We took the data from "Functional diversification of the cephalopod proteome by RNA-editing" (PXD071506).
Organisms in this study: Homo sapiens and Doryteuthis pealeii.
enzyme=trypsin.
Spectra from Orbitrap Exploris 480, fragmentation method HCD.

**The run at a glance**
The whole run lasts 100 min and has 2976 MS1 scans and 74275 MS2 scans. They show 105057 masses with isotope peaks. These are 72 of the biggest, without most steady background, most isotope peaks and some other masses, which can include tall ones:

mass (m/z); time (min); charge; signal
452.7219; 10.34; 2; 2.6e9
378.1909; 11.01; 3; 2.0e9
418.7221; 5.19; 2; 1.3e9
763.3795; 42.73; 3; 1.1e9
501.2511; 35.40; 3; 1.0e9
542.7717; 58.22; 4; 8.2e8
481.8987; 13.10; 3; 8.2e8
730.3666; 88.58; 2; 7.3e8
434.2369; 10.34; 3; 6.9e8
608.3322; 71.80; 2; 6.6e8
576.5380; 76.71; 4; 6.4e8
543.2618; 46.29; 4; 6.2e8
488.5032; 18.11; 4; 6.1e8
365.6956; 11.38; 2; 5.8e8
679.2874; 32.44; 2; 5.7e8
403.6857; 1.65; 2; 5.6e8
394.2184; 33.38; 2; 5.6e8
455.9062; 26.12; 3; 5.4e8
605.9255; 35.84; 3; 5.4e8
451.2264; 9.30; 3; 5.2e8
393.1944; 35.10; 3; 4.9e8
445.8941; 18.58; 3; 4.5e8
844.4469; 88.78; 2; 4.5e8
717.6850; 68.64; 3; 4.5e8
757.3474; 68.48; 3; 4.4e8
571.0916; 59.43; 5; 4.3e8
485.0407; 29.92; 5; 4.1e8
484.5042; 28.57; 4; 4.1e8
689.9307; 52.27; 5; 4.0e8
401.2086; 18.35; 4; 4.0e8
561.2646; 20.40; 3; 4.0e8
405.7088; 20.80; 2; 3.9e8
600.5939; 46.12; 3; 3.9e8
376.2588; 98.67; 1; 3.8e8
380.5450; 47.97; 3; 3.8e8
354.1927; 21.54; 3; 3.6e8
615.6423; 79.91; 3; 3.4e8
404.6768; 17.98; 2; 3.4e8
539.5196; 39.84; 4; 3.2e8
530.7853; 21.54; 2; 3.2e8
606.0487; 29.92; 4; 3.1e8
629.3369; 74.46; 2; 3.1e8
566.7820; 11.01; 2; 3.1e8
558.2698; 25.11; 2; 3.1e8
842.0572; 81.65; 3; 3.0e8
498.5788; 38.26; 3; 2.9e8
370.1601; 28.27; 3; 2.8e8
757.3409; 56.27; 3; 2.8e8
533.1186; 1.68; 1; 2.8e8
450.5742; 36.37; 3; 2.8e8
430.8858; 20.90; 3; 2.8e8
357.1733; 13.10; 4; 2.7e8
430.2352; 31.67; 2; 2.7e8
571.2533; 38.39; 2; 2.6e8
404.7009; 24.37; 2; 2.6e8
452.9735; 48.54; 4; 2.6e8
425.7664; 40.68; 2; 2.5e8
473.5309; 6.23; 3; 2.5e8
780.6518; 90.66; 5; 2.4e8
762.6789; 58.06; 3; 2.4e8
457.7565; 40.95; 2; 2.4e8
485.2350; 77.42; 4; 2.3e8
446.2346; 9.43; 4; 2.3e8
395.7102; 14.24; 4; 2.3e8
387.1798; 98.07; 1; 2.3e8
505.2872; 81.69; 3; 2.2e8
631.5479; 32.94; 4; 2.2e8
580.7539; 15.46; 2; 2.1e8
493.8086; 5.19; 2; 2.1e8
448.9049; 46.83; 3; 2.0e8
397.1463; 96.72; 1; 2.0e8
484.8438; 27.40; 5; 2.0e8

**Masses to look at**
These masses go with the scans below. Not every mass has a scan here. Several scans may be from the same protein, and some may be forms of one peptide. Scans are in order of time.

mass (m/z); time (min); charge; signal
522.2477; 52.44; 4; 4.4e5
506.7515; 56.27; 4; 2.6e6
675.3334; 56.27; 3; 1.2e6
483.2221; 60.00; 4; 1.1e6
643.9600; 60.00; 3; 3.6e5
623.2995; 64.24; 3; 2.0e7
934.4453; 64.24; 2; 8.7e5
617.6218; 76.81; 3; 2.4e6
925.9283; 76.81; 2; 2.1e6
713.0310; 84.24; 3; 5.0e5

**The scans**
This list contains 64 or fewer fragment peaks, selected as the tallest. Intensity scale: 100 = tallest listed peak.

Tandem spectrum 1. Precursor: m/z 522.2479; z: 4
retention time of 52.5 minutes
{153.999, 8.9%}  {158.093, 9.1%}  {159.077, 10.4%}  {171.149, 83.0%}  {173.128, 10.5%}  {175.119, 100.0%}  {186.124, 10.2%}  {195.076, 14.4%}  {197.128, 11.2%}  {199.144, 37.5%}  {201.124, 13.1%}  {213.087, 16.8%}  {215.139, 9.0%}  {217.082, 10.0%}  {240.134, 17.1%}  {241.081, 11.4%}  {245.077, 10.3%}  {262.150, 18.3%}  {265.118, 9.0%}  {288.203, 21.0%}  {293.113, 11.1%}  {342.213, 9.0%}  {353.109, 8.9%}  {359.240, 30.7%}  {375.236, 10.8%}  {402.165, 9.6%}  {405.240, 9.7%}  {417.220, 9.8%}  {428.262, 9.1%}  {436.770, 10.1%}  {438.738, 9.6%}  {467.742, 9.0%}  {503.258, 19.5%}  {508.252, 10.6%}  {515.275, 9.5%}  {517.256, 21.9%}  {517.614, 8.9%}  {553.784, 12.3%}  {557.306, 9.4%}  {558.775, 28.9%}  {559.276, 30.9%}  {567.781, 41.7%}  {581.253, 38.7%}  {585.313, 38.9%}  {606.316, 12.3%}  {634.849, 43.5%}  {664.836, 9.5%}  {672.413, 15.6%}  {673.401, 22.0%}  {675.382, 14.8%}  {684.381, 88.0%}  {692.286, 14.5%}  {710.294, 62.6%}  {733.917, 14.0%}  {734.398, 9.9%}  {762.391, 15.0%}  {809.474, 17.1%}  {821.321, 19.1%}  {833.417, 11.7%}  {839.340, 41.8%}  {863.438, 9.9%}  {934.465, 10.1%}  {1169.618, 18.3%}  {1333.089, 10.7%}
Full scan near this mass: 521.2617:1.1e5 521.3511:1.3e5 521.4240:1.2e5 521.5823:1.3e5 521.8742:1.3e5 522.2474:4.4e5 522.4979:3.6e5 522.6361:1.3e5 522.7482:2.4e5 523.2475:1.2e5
Peak annotations:
  175.119 y1+
  288.203 y2+
  359.240 y3+
  581.253 y4+
  710.294 y5+
  839.340 y6+
  762.391 b6+
  417.220 b7++
  517.256 b9++
  567.781 b10++
  158.093 y1-NH3+
  342.213 y3-NH3+
  692.286 y5-H2O+
  821.321 y6-H2O+
  508.252 b9-H2O++
  558.775 b10-H2O++
  734.398 a6+
  559.276 b10-H2O++ M+1
Candidate peptides:
1. RQGKYEAAETLEEC(cys)ALR (90%)

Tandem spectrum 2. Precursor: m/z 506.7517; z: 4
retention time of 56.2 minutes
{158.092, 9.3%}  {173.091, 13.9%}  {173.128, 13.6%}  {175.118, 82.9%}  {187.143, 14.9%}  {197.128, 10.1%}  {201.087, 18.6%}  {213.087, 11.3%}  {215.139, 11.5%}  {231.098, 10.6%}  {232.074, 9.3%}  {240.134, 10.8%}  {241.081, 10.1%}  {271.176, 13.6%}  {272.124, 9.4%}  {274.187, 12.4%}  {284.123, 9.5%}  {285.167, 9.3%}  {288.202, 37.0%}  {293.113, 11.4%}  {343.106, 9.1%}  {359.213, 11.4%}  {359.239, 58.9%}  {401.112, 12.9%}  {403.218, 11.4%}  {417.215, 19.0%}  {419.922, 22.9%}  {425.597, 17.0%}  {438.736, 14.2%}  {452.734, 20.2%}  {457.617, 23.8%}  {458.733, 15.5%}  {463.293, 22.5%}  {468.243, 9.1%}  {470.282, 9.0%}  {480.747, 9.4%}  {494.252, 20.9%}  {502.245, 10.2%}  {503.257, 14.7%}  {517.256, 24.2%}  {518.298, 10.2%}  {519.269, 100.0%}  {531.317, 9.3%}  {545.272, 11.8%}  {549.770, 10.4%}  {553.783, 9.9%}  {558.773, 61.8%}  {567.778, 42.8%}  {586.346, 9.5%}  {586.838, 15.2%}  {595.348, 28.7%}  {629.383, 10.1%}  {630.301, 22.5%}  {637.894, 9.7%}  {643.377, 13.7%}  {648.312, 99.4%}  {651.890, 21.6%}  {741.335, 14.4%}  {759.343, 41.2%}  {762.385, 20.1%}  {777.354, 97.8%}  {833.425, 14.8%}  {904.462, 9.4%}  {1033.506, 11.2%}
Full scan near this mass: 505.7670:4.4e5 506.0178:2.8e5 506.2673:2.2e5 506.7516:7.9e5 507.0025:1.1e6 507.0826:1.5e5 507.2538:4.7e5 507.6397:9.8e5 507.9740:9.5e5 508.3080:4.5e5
Relative to scan 1, this peptide measures about 61.98 Da lighter. Shared peaks include that scan's b6+, b7++, b9++, b10++, y1+, y2+ and y3+. Moved by the same mass: that scan's y4+ to 519.269, y5+ to 648.312, y6+ to 777.354.
Peak annotations:
  175.118 y1+
  288.202 y2+
  359.239 y3+
  519.269 y4+
  648.312 y5+
  777.354 y6+
  285.167 b2+
  470.282 b4+
  762.385 b6+
  833.425 b7+
  417.215 b7++
  904.462 b8+
  452.734 b8++
  1033.506 b9+
  517.256 b9++
  567.778 b10++
  158.092 y1-NH3+
  271.176 y2-NH3+
  630.301 y5-H2O+
  759.343 y6-H2O+
  558.773 b10-H2O++
  502.245 precursor-H2O++++
  173.091 int EA-CO
  187.143 int TL-CO
  197.128 int TL-H2O
  201.087 int EA
  213.087 int ET-H2O
  215.139 int TL
  231.098 int ET
  232.074 int C(cam)A
  272.124 int EAA
  293.113 int YE
Candidate peptides:
1. RQGKYEAAETLEEC(cam)ALR (99%)

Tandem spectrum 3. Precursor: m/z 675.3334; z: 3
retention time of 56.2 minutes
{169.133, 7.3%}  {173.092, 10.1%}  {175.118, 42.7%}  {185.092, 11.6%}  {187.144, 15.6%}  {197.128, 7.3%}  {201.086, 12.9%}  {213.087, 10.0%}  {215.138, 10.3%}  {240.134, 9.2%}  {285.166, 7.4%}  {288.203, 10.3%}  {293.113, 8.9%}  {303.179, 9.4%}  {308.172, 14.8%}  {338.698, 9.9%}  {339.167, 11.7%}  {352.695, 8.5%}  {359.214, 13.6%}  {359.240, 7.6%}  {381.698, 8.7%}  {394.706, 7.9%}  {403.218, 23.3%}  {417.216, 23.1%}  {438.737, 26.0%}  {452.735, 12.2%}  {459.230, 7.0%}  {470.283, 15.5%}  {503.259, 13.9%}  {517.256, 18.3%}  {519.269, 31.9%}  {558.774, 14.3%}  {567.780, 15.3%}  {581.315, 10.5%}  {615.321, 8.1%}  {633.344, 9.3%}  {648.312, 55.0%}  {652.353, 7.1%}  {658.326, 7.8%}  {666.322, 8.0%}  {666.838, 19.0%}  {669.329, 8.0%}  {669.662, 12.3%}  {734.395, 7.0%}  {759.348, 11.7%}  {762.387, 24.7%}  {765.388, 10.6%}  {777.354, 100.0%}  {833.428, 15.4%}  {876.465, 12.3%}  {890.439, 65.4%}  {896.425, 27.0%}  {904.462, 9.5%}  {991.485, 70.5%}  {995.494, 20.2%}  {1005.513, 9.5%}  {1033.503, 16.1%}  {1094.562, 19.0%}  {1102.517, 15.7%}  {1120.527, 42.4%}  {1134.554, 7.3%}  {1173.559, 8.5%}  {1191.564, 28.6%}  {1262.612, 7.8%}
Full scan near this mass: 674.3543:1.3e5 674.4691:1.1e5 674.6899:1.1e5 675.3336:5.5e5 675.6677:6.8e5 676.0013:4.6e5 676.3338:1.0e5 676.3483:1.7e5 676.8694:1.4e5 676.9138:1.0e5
The same neutral mass as scan 2, at another charge and at about the same time. Recurring here: scan 2's b9++, b10++, y1+, y2+, y3+, y4+, y5+ and y6+.
Peak annotations:
  175.118 y1+
  288.203 y2+
  359.240 y3+
  519.269 y4+
  648.312 y5+
  777.354 y6+
  890.439 y7+
  991.485 y8+
  1120.527 y9+
  1191.564 y10+
  1262.612 y11+
  285.166 b2+
  470.283 b4+
  633.344 b5+
  762.387 b6+
  381.698 b6++
  833.428 b7+
  417.216 b7++
  904.462 b8+
  452.735 b8++
  1033.503 b9+
  517.256 b9++
  1134.554 b10+
  567.780 b10++
  759.348 y6-H2O+
  1102.517 y9-H2O+
  1173.559 y10-H2O+
  308.172 b5-H2O++
  558.774 b10-H2O++
  615.321 b11-H2O++
  734.395 a6+
  876.465 a8+
  1005.513 a9+
  669.329 precursor-H2O+++
  669.662 precursor-NH3+++
  173.092 int EA-CO
  187.144 int TL-CO
  197.128 int TL-H2O
  201.086 int EA
  215.138 int TL
  293.113 int YE
Candidate peptides:
1. RQGKYEAAETLEEC(cam)ALR (99%)

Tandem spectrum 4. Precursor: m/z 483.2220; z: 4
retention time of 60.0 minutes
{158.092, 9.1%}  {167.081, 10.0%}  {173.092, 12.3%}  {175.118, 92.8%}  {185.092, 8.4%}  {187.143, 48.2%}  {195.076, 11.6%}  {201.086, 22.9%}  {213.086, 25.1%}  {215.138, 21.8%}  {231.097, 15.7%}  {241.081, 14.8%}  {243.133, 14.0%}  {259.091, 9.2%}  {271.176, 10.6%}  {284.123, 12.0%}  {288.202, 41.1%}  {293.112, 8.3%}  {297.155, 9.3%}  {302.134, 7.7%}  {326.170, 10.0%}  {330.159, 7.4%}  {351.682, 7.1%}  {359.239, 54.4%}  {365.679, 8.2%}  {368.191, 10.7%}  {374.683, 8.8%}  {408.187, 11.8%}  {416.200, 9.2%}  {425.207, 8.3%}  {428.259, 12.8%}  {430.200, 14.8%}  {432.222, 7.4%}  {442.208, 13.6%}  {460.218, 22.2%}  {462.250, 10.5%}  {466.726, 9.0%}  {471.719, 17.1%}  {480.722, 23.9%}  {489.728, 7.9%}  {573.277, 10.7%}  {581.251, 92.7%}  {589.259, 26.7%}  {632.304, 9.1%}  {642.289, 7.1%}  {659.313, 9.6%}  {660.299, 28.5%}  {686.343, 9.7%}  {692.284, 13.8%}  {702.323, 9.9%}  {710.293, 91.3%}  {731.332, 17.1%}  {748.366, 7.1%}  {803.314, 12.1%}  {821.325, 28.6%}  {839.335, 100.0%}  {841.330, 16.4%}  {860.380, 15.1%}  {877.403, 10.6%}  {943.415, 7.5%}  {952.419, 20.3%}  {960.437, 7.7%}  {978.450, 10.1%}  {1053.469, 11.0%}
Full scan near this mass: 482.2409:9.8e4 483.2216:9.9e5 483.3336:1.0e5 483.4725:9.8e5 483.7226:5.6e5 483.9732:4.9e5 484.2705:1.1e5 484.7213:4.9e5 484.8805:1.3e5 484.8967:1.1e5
Against scan 1, the neutral mass is about 156.10 Da lighter. The peaks in common include scan 1's y1+, y2+, y3+, y4+, y5+ and y6+. Shifted by that mass, divided by the ion's charge: that scan's b10++ to 489.728 (b9++ here).
Peak annotations:
  175.118 y1+
  288.202 y2+
  359.239 y3+
  581.251 y4+
  710.293 y5+
  839.335 y6+
  952.419 y7+
  1053.469 y8+
  748.366 b7+
  374.683 b7++
  877.403 b8+
  978.450 b9+
  489.728 b9++
  271.176 y2-NH3+
  692.284 y5-H2O+
  821.325 y6-H2O+
  297.155 b3-NH3+
  460.218 b4-NH3+
  589.259 b5-NH3+
  659.313 b6-H2O+
  660.299 b6-NH3+
  330.159 b6-H2O++
  731.332 b7-NH3+
  365.679 b7-H2O++
  860.380 b8-NH3+
  430.200 b8-H2O++
  960.437 b9-H2O+
  480.722 b9-H2O++
  158.092 a2+
  173.092 int EA-CO
  187.143 int TL-CO
  201.086 int EA
  213.086 int ET-H2O
  215.138 int TL
  231.097 int ET
  241.081 int EE-H2O
  243.133 int LE
  259.091 int EE
  284.123 int AET-H2O
  293.112 int YE
  302.134 int AET
Candidate peptides:
1. QGKYEAAETLEEC(cys)ALR (90%)

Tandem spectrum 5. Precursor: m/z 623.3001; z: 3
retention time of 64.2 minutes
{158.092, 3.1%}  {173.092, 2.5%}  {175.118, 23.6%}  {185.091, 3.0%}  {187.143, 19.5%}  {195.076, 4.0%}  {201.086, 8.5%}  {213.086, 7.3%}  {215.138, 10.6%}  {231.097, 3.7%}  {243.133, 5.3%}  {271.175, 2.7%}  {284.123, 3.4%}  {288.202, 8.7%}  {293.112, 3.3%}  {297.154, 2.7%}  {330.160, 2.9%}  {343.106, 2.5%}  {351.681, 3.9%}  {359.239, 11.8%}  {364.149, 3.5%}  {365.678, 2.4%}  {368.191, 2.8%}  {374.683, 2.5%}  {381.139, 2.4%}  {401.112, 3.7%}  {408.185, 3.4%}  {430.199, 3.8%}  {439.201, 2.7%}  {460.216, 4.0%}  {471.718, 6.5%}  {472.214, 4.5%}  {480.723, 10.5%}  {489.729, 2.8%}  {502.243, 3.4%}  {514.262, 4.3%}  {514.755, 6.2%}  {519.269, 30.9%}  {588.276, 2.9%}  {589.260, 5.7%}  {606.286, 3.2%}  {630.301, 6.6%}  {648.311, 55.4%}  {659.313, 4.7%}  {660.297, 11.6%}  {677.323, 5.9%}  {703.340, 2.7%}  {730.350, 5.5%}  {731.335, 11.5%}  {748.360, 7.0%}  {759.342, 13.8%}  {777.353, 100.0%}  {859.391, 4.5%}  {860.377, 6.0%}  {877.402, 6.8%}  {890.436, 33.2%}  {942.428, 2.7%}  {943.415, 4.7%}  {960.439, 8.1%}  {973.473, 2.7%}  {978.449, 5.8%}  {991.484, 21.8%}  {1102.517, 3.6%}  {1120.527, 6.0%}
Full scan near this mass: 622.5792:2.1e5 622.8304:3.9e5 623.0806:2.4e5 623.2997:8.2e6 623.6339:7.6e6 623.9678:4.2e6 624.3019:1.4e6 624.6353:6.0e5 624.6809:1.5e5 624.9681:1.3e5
Against scan 4, the neutral mass is about 61.98 Da lighter. Shared peaks include that scan's b7+, b7++, b8+, b9+, b9++, y1+, y2+ and y3+. Moved by the same mass: scan 4's y4+ to 519.269, y5+ to 648.311, y6+ to 777.353, y7+ to 890.436, y8+ to 991.484.
Peak annotations:
  175.118 y1+
  288.202 y2+
  359.239 y3+
  519.269 y4+
  648.311 y5+
  777.353 y6+
  890.436 y7+
  991.484 y8+
  1120.527 y9+
  606.286 b5+
  677.323 b6+
  748.360 b7+
  374.683 b7++
  877.402 b8+
  439.201 b8++
  978.449 b9+
  489.729 b9++
  271.175 y2-NH3+
  502.243 y4-NH3+
  630.301 y5-H2O+
  759.342 y6-H2O+
  973.473 y8-H2O+
  1102.517 y9-H2O+
  297.154 b3-NH3+
  460.216 b4-NH3+
  588.276 b5-H2O+
  589.260 b5-NH3+
  659.313 b6-H2O+
  660.297 b6-NH3+
  330.160 b6-H2O++
  730.350 b7-H2O+
  731.335 b7-NH3+
  365.678 b7-H2O++
  859.391 b8-H2O+
  860.377 b8-NH3+
  430.199 b8-H2O++
  960.439 b9-H2O+
  480.723 b9-H2O++
  158.092 a2+
  173.092 int EA-CO
  187.143 int TL-CO
  201.086 int EA
  213.086 int ET-H2O
  215.138 int TL
  231.097 int ET
  243.133 int LE
  293.112 int YE
  364.149 int YEA
Candidate peptides:
1. QGKYEAAETLEEC(cam)ALR (99%)

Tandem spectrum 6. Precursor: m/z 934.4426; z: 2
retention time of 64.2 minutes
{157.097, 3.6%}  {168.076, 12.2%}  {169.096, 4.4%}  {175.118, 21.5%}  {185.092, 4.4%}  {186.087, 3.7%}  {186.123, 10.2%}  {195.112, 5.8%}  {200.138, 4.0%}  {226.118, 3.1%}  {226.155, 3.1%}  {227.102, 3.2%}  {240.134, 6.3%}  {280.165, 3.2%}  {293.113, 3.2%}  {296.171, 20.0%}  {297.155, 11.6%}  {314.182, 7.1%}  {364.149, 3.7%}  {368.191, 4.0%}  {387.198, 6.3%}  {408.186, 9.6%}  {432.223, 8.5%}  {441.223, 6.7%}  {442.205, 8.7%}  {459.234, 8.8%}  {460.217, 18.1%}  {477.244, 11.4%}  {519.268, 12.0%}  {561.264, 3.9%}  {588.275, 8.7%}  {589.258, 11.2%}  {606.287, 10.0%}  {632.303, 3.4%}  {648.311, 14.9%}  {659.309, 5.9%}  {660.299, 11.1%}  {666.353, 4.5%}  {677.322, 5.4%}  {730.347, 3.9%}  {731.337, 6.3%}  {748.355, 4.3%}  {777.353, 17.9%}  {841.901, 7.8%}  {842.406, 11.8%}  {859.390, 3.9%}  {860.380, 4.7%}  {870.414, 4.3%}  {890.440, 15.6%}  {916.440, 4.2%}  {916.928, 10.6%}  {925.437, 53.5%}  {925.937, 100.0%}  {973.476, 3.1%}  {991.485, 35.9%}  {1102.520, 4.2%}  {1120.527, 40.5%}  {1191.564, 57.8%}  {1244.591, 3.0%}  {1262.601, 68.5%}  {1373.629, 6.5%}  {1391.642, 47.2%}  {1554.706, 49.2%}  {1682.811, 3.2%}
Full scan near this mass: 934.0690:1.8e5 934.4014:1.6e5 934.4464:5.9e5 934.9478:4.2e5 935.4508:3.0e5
The same neutral mass as scan 5, in a different charge state and at about the same time. The peaks in common include scan 5's b7+, y1+, y4+, y5+, y6+, y7+, y8+ and y9+.
Peak annotations:
  175.118 y1+
  519.268 y4+
  648.311 y5+
  777.353 y6+
  890.440 y7+
  991.485 y8+
  1120.527 y9+
  1191.564 y10+
  1262.601 y11+
  1391.642 y12+
  1554.706 y13+
  1682.811 y14+
  841.901 y14++
  870.414 y15++
  186.087 b2+
  314.182 b3+
  477.244 b4+
  606.287 b5+
  677.322 b6+
  748.355 b7+
  973.476 y8-H2O+
  1102.520 y9-H2O+
  1244.591 y11-H2O+
  1373.629 y12-H2O+
  168.076 b2-H2O+
  296.171 b3-H2O+
  297.155 b3-NH3+
  459.234 b4-H2O+
  460.217 b4-NH3+
  588.275 b5-H2O+
  589.258 b5-NH3+
  659.309 b6-H2O+
  660.299 b6-NH3+
  730.347 b7-H2O+
  731.337 b7-NH3+
  859.390 b8-H2O+
  860.380 b8-NH3+
  925.437 precursor-H2O++
  925.937 precursor-NH3++
  186.123 int GK
  293.113 int YE
  364.149 int YEA
  842.406 y14++ M+1
Candidate peptides:
1. QGKYEAAETLEEC(cam)ALR (99%)

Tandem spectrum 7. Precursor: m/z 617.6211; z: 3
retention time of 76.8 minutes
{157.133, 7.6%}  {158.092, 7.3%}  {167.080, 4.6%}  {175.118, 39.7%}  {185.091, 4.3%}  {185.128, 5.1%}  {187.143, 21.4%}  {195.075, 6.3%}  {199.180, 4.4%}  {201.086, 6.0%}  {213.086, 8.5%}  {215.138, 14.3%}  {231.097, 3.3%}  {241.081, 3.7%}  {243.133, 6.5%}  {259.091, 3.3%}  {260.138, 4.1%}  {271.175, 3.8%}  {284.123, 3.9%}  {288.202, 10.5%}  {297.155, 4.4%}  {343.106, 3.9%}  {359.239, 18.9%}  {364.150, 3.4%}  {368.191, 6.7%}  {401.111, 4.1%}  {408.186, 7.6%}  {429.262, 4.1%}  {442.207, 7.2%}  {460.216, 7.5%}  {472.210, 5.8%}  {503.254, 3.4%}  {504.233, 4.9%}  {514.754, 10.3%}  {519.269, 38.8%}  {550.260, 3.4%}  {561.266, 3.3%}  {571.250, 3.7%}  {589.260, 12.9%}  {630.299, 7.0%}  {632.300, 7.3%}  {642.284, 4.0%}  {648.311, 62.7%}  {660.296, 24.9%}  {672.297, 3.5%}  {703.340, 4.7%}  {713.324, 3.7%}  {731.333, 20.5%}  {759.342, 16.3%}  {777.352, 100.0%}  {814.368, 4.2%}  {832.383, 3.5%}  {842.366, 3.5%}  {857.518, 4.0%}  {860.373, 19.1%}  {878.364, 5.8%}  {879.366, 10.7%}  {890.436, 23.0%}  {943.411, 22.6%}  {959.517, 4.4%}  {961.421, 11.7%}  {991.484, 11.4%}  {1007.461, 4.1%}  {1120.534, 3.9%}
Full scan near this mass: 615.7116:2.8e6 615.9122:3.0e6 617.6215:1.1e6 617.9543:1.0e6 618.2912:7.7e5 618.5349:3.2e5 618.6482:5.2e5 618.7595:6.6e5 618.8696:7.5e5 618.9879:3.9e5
Compared with scan 6, this peptide measures about 17.03 Da lighter. Shared peaks include scan 6's y1+, y4+, y5+, y6+, y7+, y8+ and y9+. Shifted by that mass: scan 6's b3+ to 297.155, b4+ to 460.216, b5+ to 589.260, b6+ to 660.296, b7+ to 731.333.
Peak annotations:
  175.118 y1+
  288.202 y2+
  359.239 y3+
  519.269 y4+
  260.138 y4++
  648.311 y5+
  777.352 y6+
  890.436 y7+
  991.484 y8+
  1120.534 y9+
  297.155 b3+
  460.216 b4+
  589.260 b5+
  660.296 b6+
  731.333 b7+
  860.373 b8+
  961.421 b9+
  158.092 y1-NH3+
  271.175 y2-NH3+
  630.299 y5-H2O+
  759.342 y6-H2O+
  442.207 b4-H2O+
  571.250 b5-H2O+
  642.284 b6-H2O+
  713.324 b7-H2O+
  842.366 b8-H2O+
  943.411 b9-H2O+
  472.210 b9-H2O++
  561.266 a5+
  632.300 a6+
  703.340 a7+
  832.383 a8+
  157.133 int AL-CO
  185.128 int AL
  187.143 int TL-CO
  201.086 int EA
  213.086 int ET-H2O
  215.138 int TL
  231.097 int ET
  241.081 int EE-H2O
  243.133 int LE
  259.091 int EE
  364.150 int YEA
Candidate peptides:
1. (pyro)-QGKYEAAETLEEC(cam)ALR (90%)

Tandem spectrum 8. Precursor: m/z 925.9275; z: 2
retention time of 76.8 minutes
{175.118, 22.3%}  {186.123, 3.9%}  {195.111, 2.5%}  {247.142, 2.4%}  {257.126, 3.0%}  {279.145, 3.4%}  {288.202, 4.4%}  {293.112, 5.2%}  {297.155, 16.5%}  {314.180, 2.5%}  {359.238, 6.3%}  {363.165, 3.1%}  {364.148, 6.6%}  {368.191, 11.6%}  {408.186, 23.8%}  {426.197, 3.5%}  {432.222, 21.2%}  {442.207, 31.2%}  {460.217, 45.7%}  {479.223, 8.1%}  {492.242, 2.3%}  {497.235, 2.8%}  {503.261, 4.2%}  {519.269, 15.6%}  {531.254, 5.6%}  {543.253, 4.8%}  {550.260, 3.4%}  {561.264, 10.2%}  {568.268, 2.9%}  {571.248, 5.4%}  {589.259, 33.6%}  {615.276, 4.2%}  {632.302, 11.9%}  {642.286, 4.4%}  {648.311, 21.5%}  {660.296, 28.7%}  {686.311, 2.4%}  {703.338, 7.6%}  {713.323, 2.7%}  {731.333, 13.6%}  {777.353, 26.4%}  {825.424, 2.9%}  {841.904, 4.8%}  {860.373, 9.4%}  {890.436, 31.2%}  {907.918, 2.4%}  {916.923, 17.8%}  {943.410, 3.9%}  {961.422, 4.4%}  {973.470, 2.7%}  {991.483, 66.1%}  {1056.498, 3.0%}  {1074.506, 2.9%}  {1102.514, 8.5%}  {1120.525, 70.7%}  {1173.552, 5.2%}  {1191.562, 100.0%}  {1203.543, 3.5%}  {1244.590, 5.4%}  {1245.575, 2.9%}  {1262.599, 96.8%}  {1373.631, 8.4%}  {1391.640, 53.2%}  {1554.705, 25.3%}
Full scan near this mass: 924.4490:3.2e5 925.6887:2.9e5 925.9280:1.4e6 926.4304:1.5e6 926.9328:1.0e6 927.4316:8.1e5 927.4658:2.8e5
The same neutral mass as scan 7, in a different charge state and at about the same time. Recurring here: scan 7's y2+, y3+, y4+, y5+, y6+, y7+, y8+ and y9+.
Peak annotations:
  175.118 y1+
  288.202 y2+
  359.238 y3+
  519.269 y4+
  648.311 y5+
  777.353 y6+
  890.436 y7+
  991.483 y8+
  1120.525 y9+
  1191.562 y10+
  1262.599 y11+
  1391.640 y12+
  1554.705 y13+
  841.904 y14++
  297.155 b3+
  460.217 b4+
  589.259 b5+
  660.296 b6+
  731.333 b7+
  860.373 b8+
  961.422 b9+
  1074.506 b10+
  1203.543 b11+
  973.470 y8-H2O+
  1102.514 y9-H2O+
  1173.552 y10-H2O+
  1244.590 y11-H2O+
  1245.575 y11-NH3+
  1373.631 y12-H2O+
  279.145 b3-H2O+
  442.207 b4-H2O+
  571.248 b5-H2O+
  642.286 b6-H2O+
  713.323 b7-H2O+
  943.410 b9-H2O+
  1056.498 b10-H2O+
  432.222 a4+
  561.264 a5+
  632.302 a6+
  703.338 a7+
  916.923 precursor-H2O++
  186.123 int GK
  293.112 int YE
  364.148 int YEA
  492.242 int KYEA
Candidate peptides:
1. (pyro)-QGKYEAAETLEEC(cam)ALR (90%)

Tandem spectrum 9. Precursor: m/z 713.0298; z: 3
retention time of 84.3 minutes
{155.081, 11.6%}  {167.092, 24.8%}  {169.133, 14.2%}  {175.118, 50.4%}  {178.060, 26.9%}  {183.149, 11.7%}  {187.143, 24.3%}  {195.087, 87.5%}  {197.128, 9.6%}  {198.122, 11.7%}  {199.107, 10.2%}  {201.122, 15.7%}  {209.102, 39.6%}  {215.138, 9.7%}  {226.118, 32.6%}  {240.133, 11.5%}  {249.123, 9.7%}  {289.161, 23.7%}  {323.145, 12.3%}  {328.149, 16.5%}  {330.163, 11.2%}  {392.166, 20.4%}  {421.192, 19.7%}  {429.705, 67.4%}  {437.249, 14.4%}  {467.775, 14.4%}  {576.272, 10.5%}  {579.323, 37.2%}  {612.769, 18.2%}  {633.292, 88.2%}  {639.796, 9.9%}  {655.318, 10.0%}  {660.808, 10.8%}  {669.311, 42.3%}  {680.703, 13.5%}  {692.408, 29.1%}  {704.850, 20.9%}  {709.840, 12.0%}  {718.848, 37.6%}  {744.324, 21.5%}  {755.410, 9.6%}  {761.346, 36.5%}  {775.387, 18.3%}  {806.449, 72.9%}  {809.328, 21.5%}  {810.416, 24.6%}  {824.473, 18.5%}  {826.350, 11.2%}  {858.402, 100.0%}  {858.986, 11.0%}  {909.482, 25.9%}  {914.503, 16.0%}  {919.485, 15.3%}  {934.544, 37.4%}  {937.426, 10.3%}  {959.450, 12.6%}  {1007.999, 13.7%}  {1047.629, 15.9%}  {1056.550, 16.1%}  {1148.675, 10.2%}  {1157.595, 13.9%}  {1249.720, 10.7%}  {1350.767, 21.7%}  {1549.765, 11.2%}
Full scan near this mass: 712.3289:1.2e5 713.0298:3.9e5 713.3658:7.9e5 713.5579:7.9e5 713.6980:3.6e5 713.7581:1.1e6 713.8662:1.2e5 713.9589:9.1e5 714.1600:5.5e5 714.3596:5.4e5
Peak annotations:
  175.118 y1+
  579.323 y5+
  692.408 y6+
  806.449 y7+
  934.544 y8+
  467.775 y8++
  1047.629 y9+
  1148.675 y10+
  1249.720 y11+
  1350.767 y12+
  824.473 y15++
  195.087 b2+
  323.145 b3+
  858.986 y16-H3PO4++
  392.166 b4-H3PO4+
  167.092 a2+
Candidate peptides:
1. GHQS(ph)PTVTTTLKNLGALYR (99%)

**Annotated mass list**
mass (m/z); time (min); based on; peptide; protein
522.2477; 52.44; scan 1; RQGKYEAAETLEEC(cys)ALR; Isoform 4 of Kinesin light chain (P46825-4) (or a close relative)
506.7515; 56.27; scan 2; RQGKYEAAETLEEC(cam)ALR; Isoform 4 of Kinesin light chain (P46825-4) (or a close relative)
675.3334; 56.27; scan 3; RQGKYEAAETLEEC(cam)ALR; Isoform 4 of Kinesin light chain (P46825-4) (or a close relative)
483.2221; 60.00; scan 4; QGKYEAAETLEEC(cys)ALR; Isoform 4 of Kinesin light chain (P46825-4) (or a close relative)
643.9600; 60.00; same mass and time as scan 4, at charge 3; QGKYEAAETLEEC(cys)ALR; Isoform 4 of Kinesin light chain (P46825-4) (or a close relative)
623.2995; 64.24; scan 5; QGKYEAAETLEEC(cam)ALR; Isoform 4 of Kinesin light chain (P46825-4) (or a close relative)
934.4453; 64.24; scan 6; QGKYEAAETLEEC(cam)ALR; Isoform 4 of Kinesin light chain (P46825-4) (or a close relative)
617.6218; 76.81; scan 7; (pyro)-QGKYEAAETLEEC(cam)ALR; Isoform 4 of Kinesin light chain (P46825-4) (or a close relative)
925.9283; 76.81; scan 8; (pyro)-QGKYEAAETLEEC(cam)ALR; Isoform 4 of Kinesin light chain (P46825-4) (or a close relative)
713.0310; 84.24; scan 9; GHQS(ph)PTVTTTLKNLGALYR; Isoform 4 of Kinesin light chain (P46825-4) (or a close relative)

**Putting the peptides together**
- Scans 1, 2, 3, 4, 5, 6, 7, 8 and 9: 3 peptides of Isoform 4 of Kinesin light chain (P46825-4, Doryteuthis pealeii). These scans cover residues 477-512 of its 659 residues. Each could also come from a close relative.